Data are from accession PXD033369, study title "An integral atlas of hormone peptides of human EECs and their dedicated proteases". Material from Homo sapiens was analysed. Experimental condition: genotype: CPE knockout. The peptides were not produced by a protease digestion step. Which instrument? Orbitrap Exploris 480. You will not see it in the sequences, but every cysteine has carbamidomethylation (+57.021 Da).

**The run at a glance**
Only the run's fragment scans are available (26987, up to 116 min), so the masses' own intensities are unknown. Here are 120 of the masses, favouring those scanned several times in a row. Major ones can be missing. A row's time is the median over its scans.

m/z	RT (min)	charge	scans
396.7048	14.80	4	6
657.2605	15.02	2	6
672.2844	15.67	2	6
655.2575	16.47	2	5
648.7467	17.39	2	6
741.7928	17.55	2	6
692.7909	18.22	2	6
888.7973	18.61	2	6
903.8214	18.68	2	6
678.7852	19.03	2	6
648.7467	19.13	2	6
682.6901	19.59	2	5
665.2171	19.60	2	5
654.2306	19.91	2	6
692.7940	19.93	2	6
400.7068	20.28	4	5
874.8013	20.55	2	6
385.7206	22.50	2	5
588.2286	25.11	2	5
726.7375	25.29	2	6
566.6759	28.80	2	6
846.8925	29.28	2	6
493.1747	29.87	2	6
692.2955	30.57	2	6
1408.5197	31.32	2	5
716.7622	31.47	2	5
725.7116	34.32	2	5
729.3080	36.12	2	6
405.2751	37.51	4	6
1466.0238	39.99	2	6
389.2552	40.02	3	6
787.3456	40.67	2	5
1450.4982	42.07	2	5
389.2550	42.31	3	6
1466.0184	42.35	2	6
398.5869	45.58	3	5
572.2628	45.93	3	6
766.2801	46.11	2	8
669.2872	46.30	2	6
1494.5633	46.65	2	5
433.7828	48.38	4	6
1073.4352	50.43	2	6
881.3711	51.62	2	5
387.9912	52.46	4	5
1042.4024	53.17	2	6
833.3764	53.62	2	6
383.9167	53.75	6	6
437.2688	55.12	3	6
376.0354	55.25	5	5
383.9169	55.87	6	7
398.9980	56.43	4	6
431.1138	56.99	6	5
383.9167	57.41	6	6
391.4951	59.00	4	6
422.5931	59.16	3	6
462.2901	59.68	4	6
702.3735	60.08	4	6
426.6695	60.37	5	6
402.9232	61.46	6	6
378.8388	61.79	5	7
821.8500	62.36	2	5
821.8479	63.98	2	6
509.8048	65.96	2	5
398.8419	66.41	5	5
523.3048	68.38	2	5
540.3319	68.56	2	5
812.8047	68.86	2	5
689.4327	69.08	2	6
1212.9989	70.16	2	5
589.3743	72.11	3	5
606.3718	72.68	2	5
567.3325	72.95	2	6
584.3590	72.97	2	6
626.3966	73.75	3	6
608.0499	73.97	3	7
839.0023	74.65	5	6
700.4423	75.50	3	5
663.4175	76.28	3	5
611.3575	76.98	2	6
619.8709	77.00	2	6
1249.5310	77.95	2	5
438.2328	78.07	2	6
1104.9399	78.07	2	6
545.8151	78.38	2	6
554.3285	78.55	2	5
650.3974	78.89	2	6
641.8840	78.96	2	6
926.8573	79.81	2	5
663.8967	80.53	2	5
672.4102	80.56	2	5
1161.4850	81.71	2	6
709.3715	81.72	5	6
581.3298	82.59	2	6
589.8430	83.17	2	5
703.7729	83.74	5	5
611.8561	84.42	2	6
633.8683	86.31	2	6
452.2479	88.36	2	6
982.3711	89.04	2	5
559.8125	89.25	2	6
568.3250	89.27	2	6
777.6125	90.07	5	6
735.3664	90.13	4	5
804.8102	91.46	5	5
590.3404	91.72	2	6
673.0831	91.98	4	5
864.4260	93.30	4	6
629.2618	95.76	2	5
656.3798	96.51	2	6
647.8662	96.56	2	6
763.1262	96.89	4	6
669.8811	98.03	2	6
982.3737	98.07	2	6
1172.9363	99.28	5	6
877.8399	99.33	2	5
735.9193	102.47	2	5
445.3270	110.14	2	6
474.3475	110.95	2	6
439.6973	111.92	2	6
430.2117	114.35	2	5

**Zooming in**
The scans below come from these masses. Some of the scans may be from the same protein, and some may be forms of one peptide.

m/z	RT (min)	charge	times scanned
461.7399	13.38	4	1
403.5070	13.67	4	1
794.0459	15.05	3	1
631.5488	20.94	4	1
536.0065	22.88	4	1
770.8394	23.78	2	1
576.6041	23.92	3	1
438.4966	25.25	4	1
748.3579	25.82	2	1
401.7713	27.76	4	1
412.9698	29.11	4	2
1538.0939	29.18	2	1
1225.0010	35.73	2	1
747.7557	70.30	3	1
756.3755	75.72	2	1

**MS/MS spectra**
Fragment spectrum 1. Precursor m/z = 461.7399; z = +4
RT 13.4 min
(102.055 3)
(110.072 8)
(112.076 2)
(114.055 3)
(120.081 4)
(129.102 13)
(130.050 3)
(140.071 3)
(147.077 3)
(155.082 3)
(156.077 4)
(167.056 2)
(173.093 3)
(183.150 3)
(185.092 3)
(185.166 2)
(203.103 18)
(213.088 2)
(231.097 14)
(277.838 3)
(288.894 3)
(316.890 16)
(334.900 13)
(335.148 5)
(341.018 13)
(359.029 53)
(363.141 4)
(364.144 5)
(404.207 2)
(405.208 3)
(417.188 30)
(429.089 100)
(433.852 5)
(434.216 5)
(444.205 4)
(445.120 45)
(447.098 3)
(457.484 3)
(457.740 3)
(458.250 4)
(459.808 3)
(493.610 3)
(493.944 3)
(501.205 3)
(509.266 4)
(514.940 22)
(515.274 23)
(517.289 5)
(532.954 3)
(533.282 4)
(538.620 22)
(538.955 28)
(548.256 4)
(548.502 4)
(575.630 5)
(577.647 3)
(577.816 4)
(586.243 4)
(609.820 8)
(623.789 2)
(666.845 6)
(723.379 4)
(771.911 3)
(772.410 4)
Peptide: TEAPLNPKANREKM(ox)TQ [90%]
Protein: Actin, cytoplasmic 2 (ACTG1, P63261) (or a close relative)
Fragment ions: 147.077: y1 +Q, 609.820: y10 2+, 666.845: y11 2+ +N, 771.911: y13 2+ +PL, 514.940: y13 3+, 538.620: y14 3+ +A, 231.097: b2 +TE, 723.379: b7, 532.954: b14 3+, 130.050: y1-NH3, 213.088: b2-H2O, 203.103: a2, 457.484: precursor-NH3 4+, 102.055: imm(E), 515.274: y13 3+ isotope, 538.955: y14 3+ isotope, 772.410: y13 2+ isotope

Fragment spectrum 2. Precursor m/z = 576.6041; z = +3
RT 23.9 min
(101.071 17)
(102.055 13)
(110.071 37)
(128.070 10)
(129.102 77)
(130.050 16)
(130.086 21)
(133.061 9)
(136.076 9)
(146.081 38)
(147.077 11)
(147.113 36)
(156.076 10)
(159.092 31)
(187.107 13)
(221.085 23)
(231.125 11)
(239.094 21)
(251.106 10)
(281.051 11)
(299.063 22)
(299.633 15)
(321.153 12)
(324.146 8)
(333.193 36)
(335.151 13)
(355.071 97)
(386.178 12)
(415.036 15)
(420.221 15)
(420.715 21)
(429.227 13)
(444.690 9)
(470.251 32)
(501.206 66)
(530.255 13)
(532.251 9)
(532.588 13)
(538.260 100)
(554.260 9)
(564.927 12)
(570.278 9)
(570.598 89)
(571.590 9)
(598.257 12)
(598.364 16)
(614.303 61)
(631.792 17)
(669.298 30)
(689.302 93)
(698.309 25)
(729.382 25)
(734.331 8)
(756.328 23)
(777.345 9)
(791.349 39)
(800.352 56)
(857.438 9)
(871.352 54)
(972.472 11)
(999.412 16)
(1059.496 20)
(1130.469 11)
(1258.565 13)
Peptide: DNRDPASDQMKHWK [99%]
Protein: Catalase (CAT, P00432, Bos taurus), a common contaminant
Fragment ions: 147.113: y1 +K, 333.193: y2 +W, 470.251: y3 +H, 729.382: y5 +MK, 857.438: y6 +Q, 429.227: y6 2+, 972.472: y7 +D, 1059.496: y8 +S, 530.255: y8 2+, 614.303: y10 2+ +PA, 538.260: y13 3+ +NRD, 386.178: b3 +DNR, 501.206: b4 +D, 251.106: b4 2+, 598.257: b5 +P, 299.633: b5 2+, 669.298: b6 +A, 335.151: b6 2+, 756.328: b7 +S, 871.352: b8 +D, 999.412: b9 +Q, 1130.469: b10 +M, 1258.565: b11 +K, 698.309: b12 2+ +H, 791.349: b13 2+ +W, 129.102: y1-H2O, 130.086: y1-NH3, 420.715: y6-NH3 2+, 689.302: b12-H2O 2+, 570.598: precursor-H2O 3+, 324.146: internal HW, 101.071: imm(Q), 110.071: imm(H), 159.092: imm(W)

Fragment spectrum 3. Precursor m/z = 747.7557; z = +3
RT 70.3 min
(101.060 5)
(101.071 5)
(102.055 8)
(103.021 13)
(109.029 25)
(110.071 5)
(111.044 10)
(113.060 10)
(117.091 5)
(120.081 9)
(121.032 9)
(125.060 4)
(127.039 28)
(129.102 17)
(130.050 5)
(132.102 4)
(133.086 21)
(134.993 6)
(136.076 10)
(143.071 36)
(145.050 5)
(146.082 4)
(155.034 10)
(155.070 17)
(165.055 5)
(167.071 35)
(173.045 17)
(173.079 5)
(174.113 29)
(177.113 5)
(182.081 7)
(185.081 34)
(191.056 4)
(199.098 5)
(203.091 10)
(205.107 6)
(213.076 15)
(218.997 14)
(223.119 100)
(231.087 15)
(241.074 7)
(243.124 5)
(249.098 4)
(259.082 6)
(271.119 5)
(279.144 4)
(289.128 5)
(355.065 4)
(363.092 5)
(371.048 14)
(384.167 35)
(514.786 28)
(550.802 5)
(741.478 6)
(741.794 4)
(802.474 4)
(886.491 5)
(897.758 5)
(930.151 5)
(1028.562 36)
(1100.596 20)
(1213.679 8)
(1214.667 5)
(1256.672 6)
Peptide: KTILSNQTVDIPENVDITLK [90%]
Protein: Large ribosomal subunit protein uL6 (RPL9, P32969)
Fragment ions: 802.474: y7, 1028.562: y9 +PE, 514.786: y9 2+, 1256.672: y11 +DI, 886.491: b8, 1100.596: b10 +VD, 550.802: b10 2+, 1213.679: b11 +I, 129.102: y1-H2O, 101.071: imm(Q), 102.055: imm(E)

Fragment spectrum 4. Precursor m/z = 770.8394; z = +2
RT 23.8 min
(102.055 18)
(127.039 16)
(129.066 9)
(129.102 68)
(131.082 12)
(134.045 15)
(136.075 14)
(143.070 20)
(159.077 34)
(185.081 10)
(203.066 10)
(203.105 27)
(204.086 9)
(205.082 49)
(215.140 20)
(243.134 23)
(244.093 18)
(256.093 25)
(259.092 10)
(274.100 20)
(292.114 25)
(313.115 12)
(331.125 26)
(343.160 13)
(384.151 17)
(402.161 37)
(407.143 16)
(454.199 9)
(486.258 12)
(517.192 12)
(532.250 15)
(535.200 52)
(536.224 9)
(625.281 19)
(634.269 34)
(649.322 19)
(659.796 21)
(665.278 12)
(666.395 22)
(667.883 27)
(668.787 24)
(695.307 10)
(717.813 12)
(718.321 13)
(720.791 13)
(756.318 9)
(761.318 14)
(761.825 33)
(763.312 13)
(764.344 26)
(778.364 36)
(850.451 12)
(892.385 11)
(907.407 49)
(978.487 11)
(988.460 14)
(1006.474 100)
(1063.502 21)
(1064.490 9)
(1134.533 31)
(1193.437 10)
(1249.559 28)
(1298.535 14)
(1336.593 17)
Peptide: LEKDYEEVGADSAD [99%]
Protein: Tubulin alpha-1C chain (TUBA1C, Q9BQE3)
Fragment ions: 134.045: y1 +D, 205.082: y2 +A, 292.114: y3 +S, 407.143: y4 +D, 535.200: y6 +GA, 634.269: y7 +V, 763.312: y8 +E, 1298.535: y12, 243.134: b2 +LE, 486.258: b4 +KD, 649.322: b5 +Y, 778.364: b6 +E, 907.407: b7 +E, 1006.474: b8 +V, 1063.502: b9 +G, 532.250: b9 2+, 1134.533: b10 +A, 1249.559: b11 +D, 625.281: b11 2+, 1336.593: b12 +S, 517.192: y6-H2O, 988.460: b8-H2O, 659.796: b12-H2O 2+, 695.307: b13-H2O 2+, 215.140: a2, 761.825: precursor-H2O 2+, 129.066: internal GA, 131.082: internal SA-CO, 159.077: internal SA, 203.066: internal DS, 244.093: internal GAD, 259.092: internal EE, 331.125: internal GADS, 343.160: internal VGAD, 102.055: imm(E), 136.075: imm(Y)

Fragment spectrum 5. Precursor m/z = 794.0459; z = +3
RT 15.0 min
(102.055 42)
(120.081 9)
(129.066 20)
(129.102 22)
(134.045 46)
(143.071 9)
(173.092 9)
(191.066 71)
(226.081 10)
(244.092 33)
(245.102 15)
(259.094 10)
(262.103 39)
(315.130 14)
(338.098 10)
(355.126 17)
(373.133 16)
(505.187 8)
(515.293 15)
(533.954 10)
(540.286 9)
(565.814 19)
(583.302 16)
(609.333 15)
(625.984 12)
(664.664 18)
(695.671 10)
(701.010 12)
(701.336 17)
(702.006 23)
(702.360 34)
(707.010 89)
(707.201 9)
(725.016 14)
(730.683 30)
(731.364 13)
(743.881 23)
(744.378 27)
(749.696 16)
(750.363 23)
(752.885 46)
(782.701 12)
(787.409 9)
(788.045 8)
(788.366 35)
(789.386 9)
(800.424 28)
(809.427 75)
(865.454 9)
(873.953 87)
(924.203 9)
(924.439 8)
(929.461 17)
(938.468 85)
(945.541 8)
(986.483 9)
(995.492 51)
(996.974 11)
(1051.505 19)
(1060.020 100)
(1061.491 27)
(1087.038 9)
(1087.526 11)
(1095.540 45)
Peptide: KKASKTAENATSGETLEENEAGD [99%]
Protein: Proliferation-associated protein 2G4 (PA2G4, Q9UQ80)
Fragment ions: 134.045: y1 +D, 191.066: y2 +G, 262.103: y3 +A, 505.187: y5 +NE, 129.102: b2 2+ +KK, 515.293: b10 2+, 565.814: b11 2+ +T, 609.333: b12 2+ +S, 702.360: b14 2+ +GE, 752.885: b15 2+ +T, 809.427: b16 2+ +L, 873.953: b17 2+ +E, 938.468: b18 2+ +E, 995.492: b19 2+ +N, 1060.020: b20 2+ +E, 1095.540: b21 2+ +A, 244.092: y3-H2O, 373.133: y4-H2O, 743.881: b15-H2O 2+, 744.378: b15-NH3 2+, 800.424: b16-H2O 2+, 929.461: b18-H2O 2+, 986.483: b19-H2O 2+, 1051.505: b20-NH3 2+, 788.045: precursor-H2O 3+, 788.366: precursor-NH3 3+, 129.066: internal AG, 173.092: internal TA, 259.094: internal EE, 315.130: internal AEN, 102.055: imm(E)

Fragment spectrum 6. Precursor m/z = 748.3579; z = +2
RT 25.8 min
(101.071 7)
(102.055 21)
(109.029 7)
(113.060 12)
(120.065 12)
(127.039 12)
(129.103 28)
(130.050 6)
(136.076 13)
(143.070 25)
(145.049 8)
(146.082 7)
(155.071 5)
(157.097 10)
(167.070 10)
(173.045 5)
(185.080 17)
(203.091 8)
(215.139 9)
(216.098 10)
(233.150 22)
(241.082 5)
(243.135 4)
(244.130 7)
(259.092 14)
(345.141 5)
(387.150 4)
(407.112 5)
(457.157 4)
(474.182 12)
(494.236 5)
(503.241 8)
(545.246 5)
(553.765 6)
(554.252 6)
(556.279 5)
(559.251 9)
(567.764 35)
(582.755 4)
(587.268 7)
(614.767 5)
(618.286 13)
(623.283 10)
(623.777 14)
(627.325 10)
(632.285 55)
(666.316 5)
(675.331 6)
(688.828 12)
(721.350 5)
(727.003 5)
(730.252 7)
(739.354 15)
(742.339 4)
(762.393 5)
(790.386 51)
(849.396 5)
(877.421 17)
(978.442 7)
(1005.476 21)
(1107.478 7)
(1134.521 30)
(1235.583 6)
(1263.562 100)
Peptide: GVENRAYSQEEIT [99%]
Protein: Retinoic acid-induced protein 3 (GPRC5A, Q8NFJ5)
Fragment ions: 120.065: y1 +T, 233.150: y2 +I, 157.097: b2 +GV, 556.279: b5 +ENR, 627.325: b6 +A, 790.386: b7 +Y, 877.421: b8 +S, 1005.476: b9 +Q, 503.241: b9 2+, 1134.521: b10 +E, 567.764: b10 2+, 1263.562: b11 +E, 632.285: b11 2+, 688.828: b12 2+ +I, 102.055: y1-H2O, 215.139: y2-H2O, 494.236: b9-H2O 2+, 559.251: b10-NH3 2+, 623.283: b11-H2O 2+, 623.777: b11-NH3 2+, 129.103: a2, 762.393: a7, 739.354: precursor-H2O 2+, 216.098: internal SQ, 241.082: internal EE-H2O, 243.135: internal EI, 259.092: internal EE, 345.141: internal SQE, 387.150: internal QEE, 474.182: internal SQEE, 101.071: imm(Q), 136.076: imm(Y)

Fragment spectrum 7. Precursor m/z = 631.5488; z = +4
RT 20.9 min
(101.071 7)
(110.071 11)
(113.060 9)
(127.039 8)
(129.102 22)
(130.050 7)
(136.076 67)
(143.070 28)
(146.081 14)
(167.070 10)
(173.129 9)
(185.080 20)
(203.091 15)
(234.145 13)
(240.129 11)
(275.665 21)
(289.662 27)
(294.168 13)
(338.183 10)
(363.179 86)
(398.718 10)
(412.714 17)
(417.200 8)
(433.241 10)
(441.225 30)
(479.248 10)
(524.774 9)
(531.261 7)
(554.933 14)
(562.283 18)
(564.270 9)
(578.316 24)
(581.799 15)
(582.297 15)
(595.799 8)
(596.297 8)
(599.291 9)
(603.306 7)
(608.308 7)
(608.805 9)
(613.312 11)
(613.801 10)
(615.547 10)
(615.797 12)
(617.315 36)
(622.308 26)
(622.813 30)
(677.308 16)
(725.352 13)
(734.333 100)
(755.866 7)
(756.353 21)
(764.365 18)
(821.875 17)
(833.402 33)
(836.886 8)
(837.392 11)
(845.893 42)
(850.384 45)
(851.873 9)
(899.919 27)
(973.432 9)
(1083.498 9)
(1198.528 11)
Peptide: RHQGVM(ox)VGMGQKDSYVGDEAQSK [99%]
Protein: Actin, cytoplasmic 2 (ACTG1, P63261) (or a close relative)
Fragment ions: 234.145: y2 +SK, 433.241: y4 +AQ, 562.283: y5 +E, 677.308: y6 +D, 734.333: y7 +G, 833.402: y8 +V, 417.200: y8 2+, 1083.498: y10 +SY, 1198.528: y11 +D, 756.353: y14 2+ +GQK, 821.875: y15 2+ +M, 850.384: y16 2+ +G, 899.919: y17 2+ +V, 973.432: y18 2+ +M(ox), 294.168: b2 +RH, 479.248: b4 +QG, 240.129: b4 2+, 578.316: b5 +V, 289.662: b5 2+, 725.352: b6 +M(ox), 363.179: b6 2+, 412.714: b7 2+ +V, 441.225: b8 2+ +G, 599.291: b11 2+ +MGQ, 764.365: b14 2+ +KDS, 845.893: b15 2+ +Y, 564.270: b15 3+, 129.102: y1-H2O, 836.886: b15-H2O 2+, 615.547: precursor-CH4SO 4+, 101.071: imm(Q), 110.071: imm(H), 136.076: imm(Y), 615.797: precursor-CH4SO 4+ isotope, 837.392: b15-H2O 2+ isotope

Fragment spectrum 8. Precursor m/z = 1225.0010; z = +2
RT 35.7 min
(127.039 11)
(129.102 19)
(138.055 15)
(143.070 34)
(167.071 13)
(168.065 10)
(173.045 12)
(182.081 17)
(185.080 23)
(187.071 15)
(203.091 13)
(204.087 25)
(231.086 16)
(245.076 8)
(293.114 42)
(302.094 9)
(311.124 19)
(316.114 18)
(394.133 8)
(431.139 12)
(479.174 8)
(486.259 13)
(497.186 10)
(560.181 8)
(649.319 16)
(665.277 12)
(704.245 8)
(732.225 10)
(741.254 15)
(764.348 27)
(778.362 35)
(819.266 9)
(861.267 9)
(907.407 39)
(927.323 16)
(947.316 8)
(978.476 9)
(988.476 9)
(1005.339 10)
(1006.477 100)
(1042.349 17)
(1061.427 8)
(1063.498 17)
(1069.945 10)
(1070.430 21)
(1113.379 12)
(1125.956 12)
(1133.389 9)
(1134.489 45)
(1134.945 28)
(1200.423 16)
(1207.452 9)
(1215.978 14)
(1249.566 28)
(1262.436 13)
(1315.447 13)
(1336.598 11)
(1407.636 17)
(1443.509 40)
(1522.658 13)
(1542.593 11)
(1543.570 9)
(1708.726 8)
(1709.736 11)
Compared with scan 4, the neutral mass is about 908.32 Da heavier. Shared peaks include scan 4's b4, b5, b6, b7, b8, b9, b11 and b12. Moved by the same mass: scan 4's y1 to 1042.349 (y9 here), y3 to 1200.423 (y11 here), y4 to 1315.447 (y12 here), y6 to 1443.509 (y14 here), y7 to 1542.593 (y15 here).
Peptide: LEKDYEEVGADSADGEDEGEEY [90%]
Protein: Tubulin alpha-1C chain (TUBA1C, Q9BQE3)
Fragment ions: 182.081: y1 +Y, 311.124: y2 +E, 497.186: y4 +GE, 741.254: y6 +DE, 927.323: y8 +GE, 1042.349: y9 +D, 1113.379: y10 +A, 1200.423: y11 +S, 1315.447: y12 +D, 1443.509: y14 +GA, 1542.593: y15 +V, 486.259: b4, 649.319: b5 +Y, 778.362: b6 +E, 907.407: b7 +E, 1006.477: b8 +V, 1063.498: b9 +G, 1249.566: b11 +AD, 1336.598: b12 +S, 1407.636: b13 +A, 1522.658: b14 +D, 1708.726: b16 +GE, 1069.945: b20 2+, 293.114: y2-H2O, 479.174: y4-H2O, 988.476: b8-H2O, 1061.427: b20-NH3 2+, 1125.956: b21-NH3 2+, 978.476: a8, 1215.978: precursor-H2O 2+, 187.071: internal AD, 245.076: internal ED, 316.114: internal EGE, 431.139: internal GEDE, 1709.736: b16 isotope

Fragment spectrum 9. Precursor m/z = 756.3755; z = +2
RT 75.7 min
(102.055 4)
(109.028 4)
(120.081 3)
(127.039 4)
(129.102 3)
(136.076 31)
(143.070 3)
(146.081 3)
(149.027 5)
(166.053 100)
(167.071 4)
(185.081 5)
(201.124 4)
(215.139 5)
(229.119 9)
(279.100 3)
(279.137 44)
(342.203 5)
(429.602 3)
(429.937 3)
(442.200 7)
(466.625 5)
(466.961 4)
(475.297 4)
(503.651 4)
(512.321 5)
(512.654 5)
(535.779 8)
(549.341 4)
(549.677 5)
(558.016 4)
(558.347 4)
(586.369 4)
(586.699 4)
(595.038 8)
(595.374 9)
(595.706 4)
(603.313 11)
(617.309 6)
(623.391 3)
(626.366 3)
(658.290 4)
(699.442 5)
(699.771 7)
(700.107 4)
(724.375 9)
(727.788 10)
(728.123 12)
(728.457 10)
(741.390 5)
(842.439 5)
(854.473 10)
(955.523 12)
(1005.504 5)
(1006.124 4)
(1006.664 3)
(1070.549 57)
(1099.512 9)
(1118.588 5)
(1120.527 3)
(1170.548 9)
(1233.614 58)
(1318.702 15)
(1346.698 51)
Peptide: LDLAGRDLTDYLM(ox) [99%]
Protein: Actin, cytoplasmic 2 (ACTG1, P63261) (or a close relative)
Fragment ions: 166.053: y1 +M(ox), 279.137: y2 +L, 442.200: y3 +Y, 1099.512: y9, 1170.548: y10 +A, 229.119: b2 +LD, 342.203: b3 +L, 626.366: b6 +AGR, 741.390: b7 +D, 854.473: b8 +L, 955.523: b9 +T, 1070.549: b10 +D, 535.779: b10 2+, 1233.614: b11 +Y, 617.309: b11 2+, 1346.698: b12 +L, 102.055: y1-CH4SO, 215.139: y2-CH4SO, 201.124: a2, 1318.702: a12, 724.375: precursor-CH4SO 2+, 279.100: internal DY, 136.076: imm(Y)

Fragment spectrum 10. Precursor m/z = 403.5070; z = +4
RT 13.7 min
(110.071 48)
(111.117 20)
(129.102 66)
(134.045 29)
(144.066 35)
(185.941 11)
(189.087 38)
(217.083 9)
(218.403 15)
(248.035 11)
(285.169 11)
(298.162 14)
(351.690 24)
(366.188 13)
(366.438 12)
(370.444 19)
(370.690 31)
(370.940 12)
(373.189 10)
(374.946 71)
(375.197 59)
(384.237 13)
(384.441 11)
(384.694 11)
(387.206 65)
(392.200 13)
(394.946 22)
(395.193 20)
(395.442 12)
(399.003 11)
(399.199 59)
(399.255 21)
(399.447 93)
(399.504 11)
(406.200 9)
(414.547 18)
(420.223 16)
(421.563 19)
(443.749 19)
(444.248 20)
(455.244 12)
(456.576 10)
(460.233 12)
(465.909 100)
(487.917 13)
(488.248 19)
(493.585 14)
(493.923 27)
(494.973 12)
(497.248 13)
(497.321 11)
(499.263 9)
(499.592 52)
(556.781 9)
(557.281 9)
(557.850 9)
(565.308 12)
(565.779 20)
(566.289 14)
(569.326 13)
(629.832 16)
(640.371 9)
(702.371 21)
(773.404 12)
Peptide: NRIIKNEVKKLQK [60%]; or something unlisted [40%]
Protein: Large ribosomal subunit protein eL14 (RPL14, P50914), if the peptide is right
Fragment ions: 557.850: y9 2+, 384.237: b3 +NRI, 497.321: b4 +I, 129.102: y1-H2O, 399.003: precursor-H2O 4+, 399.255: precursor-NH3 4+, 399.504: precursor-NH3 4+ isotope

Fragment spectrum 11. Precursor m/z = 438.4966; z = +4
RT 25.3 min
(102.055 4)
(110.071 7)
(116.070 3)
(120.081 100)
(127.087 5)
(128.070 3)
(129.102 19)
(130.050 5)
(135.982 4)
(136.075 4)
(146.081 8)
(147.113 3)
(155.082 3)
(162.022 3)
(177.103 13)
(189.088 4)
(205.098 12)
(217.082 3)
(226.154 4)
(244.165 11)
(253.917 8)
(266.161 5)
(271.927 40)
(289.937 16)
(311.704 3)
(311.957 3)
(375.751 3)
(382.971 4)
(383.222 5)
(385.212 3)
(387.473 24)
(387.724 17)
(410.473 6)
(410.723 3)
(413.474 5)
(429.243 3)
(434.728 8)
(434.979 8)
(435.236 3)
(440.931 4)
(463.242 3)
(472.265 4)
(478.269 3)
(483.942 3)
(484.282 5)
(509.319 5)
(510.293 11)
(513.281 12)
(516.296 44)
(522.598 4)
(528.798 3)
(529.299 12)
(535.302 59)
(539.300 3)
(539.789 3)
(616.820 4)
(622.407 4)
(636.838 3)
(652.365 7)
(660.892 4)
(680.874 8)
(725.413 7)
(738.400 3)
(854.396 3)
Peptide: FGPEGRLEDKLHKPK [99%]
Protein: Endothelial lipase (LIPG, Q9Y5X9)
Fragment ions: 147.113: y1 +K, 244.165: y2 +P, 509.319: y4 +HK, 622.407: y5 +L, 311.704: y5 2+, 375.751: y6 2+ +K, 660.892: y11 2+, 440.931: y11 3+, 725.413: y12 2+ +E, 483.942: y12 3+, 516.296: y13 3+ +P, 387.473: y13 4+, 535.302: y14 3+ +G, 205.098: b2 +FG, 129.102: y1-H2O, 226.154: y2-H2O, 177.103: a2, 127.087: internal GP-CO, 155.082: internal GP, 266.161: internal HK, 102.055: imm(E), 110.071: imm(H), 120.081: imm(F), 387.724: y13 4+ isotope, 484.282: y12 3+ isotope

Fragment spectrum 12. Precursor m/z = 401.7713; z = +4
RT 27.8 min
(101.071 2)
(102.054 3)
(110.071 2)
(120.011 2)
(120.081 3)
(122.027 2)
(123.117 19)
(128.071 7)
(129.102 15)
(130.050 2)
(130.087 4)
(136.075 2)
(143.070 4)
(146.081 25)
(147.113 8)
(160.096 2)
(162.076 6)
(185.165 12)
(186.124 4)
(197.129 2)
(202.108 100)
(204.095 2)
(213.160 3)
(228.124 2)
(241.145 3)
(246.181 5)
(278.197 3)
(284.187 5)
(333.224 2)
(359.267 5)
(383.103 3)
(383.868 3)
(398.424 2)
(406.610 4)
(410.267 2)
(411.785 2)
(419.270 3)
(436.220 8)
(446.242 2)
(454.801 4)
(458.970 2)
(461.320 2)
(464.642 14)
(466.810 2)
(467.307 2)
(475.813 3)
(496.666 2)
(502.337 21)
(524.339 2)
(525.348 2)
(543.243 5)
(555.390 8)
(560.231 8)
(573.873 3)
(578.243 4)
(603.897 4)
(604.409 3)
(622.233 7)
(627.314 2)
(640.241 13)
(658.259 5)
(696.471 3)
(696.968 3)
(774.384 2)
Peptide: VLGKGKLPKQPVIVK [99%]
Protein: Large ribosomal subunit protein uL15 (RPL27A, P46776)
Fragment ions: 147.113: y1 +K, 246.181: y2 +V, 359.267: y3 +I, 555.390: y5 +PV, 278.197: y5 2+, 454.801: y8 2+ +PKQ, 603.897: y11 2+ +GKL, 464.642: y13 3+ +GK, 502.337: y14 3+ +L, 213.160: b2 +VL, 696.471: b7, 461.320: b9 2+ +PK, 525.348: b10 2+ +Q, 573.873: b11 2+ +P, 129.102: y1-H2O, 130.087: y1-NH3, 185.165: a2, 101.071: imm(Q)

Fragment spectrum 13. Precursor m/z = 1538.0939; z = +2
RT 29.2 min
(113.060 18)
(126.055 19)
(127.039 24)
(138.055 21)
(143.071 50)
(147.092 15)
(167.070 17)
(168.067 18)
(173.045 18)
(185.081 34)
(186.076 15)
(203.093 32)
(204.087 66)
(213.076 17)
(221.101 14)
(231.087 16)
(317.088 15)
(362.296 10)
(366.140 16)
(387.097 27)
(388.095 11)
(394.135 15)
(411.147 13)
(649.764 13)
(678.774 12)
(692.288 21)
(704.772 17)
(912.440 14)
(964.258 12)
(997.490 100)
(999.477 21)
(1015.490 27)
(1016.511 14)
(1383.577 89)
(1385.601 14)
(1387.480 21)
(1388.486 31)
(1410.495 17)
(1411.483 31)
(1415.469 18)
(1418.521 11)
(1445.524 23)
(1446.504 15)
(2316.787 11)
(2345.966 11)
Peptide: none found

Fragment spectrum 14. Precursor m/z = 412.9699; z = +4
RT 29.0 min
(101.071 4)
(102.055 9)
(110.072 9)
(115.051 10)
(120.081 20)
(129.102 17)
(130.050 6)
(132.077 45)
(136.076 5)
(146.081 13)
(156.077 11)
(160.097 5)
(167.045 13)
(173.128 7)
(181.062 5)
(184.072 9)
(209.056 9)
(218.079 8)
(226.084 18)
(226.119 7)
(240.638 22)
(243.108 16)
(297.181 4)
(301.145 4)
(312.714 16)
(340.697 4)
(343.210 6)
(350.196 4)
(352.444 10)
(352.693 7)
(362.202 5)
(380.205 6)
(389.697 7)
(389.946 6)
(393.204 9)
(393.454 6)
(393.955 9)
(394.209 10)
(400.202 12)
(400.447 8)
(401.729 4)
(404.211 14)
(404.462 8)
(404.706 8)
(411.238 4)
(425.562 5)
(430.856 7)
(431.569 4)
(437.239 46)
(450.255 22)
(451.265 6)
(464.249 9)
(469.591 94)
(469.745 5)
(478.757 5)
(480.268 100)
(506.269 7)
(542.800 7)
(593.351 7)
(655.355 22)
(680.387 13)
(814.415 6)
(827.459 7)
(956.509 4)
Peptide: NQPPQKEFSIPRAH [99%]
Protein: Retinoic acid-induced protein 3 (GPRC5A, Q8NFJ5)
Fragment ions: 156.077: y1 +H, 480.268: y4 +PRA, 240.638: y4 2+, 593.351: y5 +I, 297.181: y5 2+, 680.387: y6 +S, 340.697: y6 2+, 827.459: y7 +F, 478.757: y8 2+ +E, 542.800: y9 2+ +K, 362.202: y9 3+, 655.355: y11 2+ +PQ, 437.239: y11 3+, 469.591: y12 3+ +P, 352.444: y12 4+, 243.108: b2 +NQ, 469.745: y8-H2O 2+, 226.084: b2-NH3, 226.119: internal QP, 451.265: internal PPQK, 101.071: imm(Q), 102.055: imm(E), 110.072: imm(H), 120.081: imm(F), 352.693: y12 4+ isotope

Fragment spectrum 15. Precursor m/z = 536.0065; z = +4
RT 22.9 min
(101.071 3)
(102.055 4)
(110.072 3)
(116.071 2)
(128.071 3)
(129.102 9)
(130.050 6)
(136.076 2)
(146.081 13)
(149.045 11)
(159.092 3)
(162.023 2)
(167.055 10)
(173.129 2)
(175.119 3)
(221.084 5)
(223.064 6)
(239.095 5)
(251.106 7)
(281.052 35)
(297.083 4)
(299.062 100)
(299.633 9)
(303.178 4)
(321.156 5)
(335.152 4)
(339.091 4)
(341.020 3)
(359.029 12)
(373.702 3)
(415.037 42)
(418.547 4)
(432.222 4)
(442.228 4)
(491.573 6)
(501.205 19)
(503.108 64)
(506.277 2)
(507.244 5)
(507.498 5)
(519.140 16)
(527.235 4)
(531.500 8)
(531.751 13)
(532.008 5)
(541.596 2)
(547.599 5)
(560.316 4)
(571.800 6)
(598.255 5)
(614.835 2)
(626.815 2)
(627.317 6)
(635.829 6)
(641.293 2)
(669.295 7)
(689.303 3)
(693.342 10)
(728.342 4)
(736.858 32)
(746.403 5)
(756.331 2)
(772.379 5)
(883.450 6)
Compared with scan 2, the neutral mass is about 413.21 Da heavier. Recurring here: that scan's b4, b4 2+, b5, b5 2+, b6, b6 2+ and b7. Shifted by that mass, divided by the ion's charge: that scan's y1 to 560.316 (y4 here), y2 to 746.403 (y5 here), y3 to 883.450 (y6 here), y6 2+ to 635.829 (y9 2+ here), y8 2+ to 736.858 (y11 2+ here).
Peptide: DNRDPASDQMKHWKEQR [99%]
Protein: Catalase (CAT, P00432, Bos taurus), a common contaminant
Fragment ions: 175.119: y1 +R, 303.178: y2 +Q, 432.222: y3 +E, 560.316: y4 +K, 746.403: y5 +W, 373.702: y5 2+, 883.450: y6 +H, 442.228: y6 2+, 506.277: y7 2+ +K, 571.800: y8 2+ +M, 635.829: y9 2+ +Q, 693.342: y10 2+ +D, 736.858: y11 2+ +S, 491.573: y11 3+, 772.379: y12 2+ +A, 547.599: y13 3+ +P, 501.205: b4, 251.106: b4 2+, 598.255: b5 +P, 299.633: b5 2+, 669.295: b6 +A, 335.152: b6 2+, 756.331: b7 +S, 626.815: y9-H2O 2+, 627.317: y9-NH3 2+, 728.342: y11-NH3 2+, 689.303: b12-H2O 2+, 531.500: precursor-H2O 4+, 531.751: precursor-NH3 4+, 101.071: imm(Q), 102.055: imm(E), 110.072: imm(H), 159.092: imm(W)

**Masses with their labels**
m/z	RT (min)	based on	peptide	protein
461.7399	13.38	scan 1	TEAPLNPKANREKM(ox)TQ	ACTG1 (or a close relative)
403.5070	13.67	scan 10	NRIIKNEVKKLQK (uncertain)	RPL14, if the peptide is right
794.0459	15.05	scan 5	KKASKTAENATSGETLEENEAGD	PA2G4
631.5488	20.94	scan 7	RHQGVM(ox)VGMGQKDSYVGDEAQSK	ACTG1 (or a close relative)
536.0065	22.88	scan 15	DNRDPASDQMKHWKEQR	CAT of Bos taurus, a contaminant
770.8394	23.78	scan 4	LEKDYEEVGADSAD	TUBA1C
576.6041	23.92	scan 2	DNRDPASDQMKHWK	CAT of Bos taurus, a contaminant
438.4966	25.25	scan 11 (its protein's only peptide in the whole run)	FGPEGRLEDKLHKPK	LIPG (rests on one peptide)
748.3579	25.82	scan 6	GVENRAYSQEEIT	GPRC5A
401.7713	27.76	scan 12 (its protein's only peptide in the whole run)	VLGKGKLPKQPVIVK	RPL27A (rests on one peptide)
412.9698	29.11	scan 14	NQPPQKEFSIPRAH	GPRC5A
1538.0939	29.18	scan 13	unknown	-
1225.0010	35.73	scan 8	LEKDYEEVGADSADGEDEGEEY	TUBA1C
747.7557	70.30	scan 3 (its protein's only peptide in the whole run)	KTILSNQTVDIPENVDITLK	RPL9 (rests on one peptide)
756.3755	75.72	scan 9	LDLAGRDLTDYLM(ox)	ACTG1 (or a close relative)

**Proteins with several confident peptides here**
- Scans 1, 7 and 9: 3 peptides of Actin, cytoplasmic 2 (ACTG1, P63261). These scans cover residues 39-61, 106-121 and 178-190 of its 375 residues. Each could also come from a close relative.
- Scans 2 and 15: 2 peptides of Catalase (CAT, P00432, Bos taurus), a common contaminant. These scans cover residues 3-19 of its 527 residues.
- Scans 4 and 8: 2 peptides of Tubulin alpha-1C chain (TUBA1C, Q9BQE3). These scans cover residues 428-449 of its 449 residues.
- Scans 6 and 14: 2 peptides of Retinoic acid-induced protein 3 (GPRC5A, Q8NFJ5). These scans cover residues 294-306 and 328-341 of its 357 residues.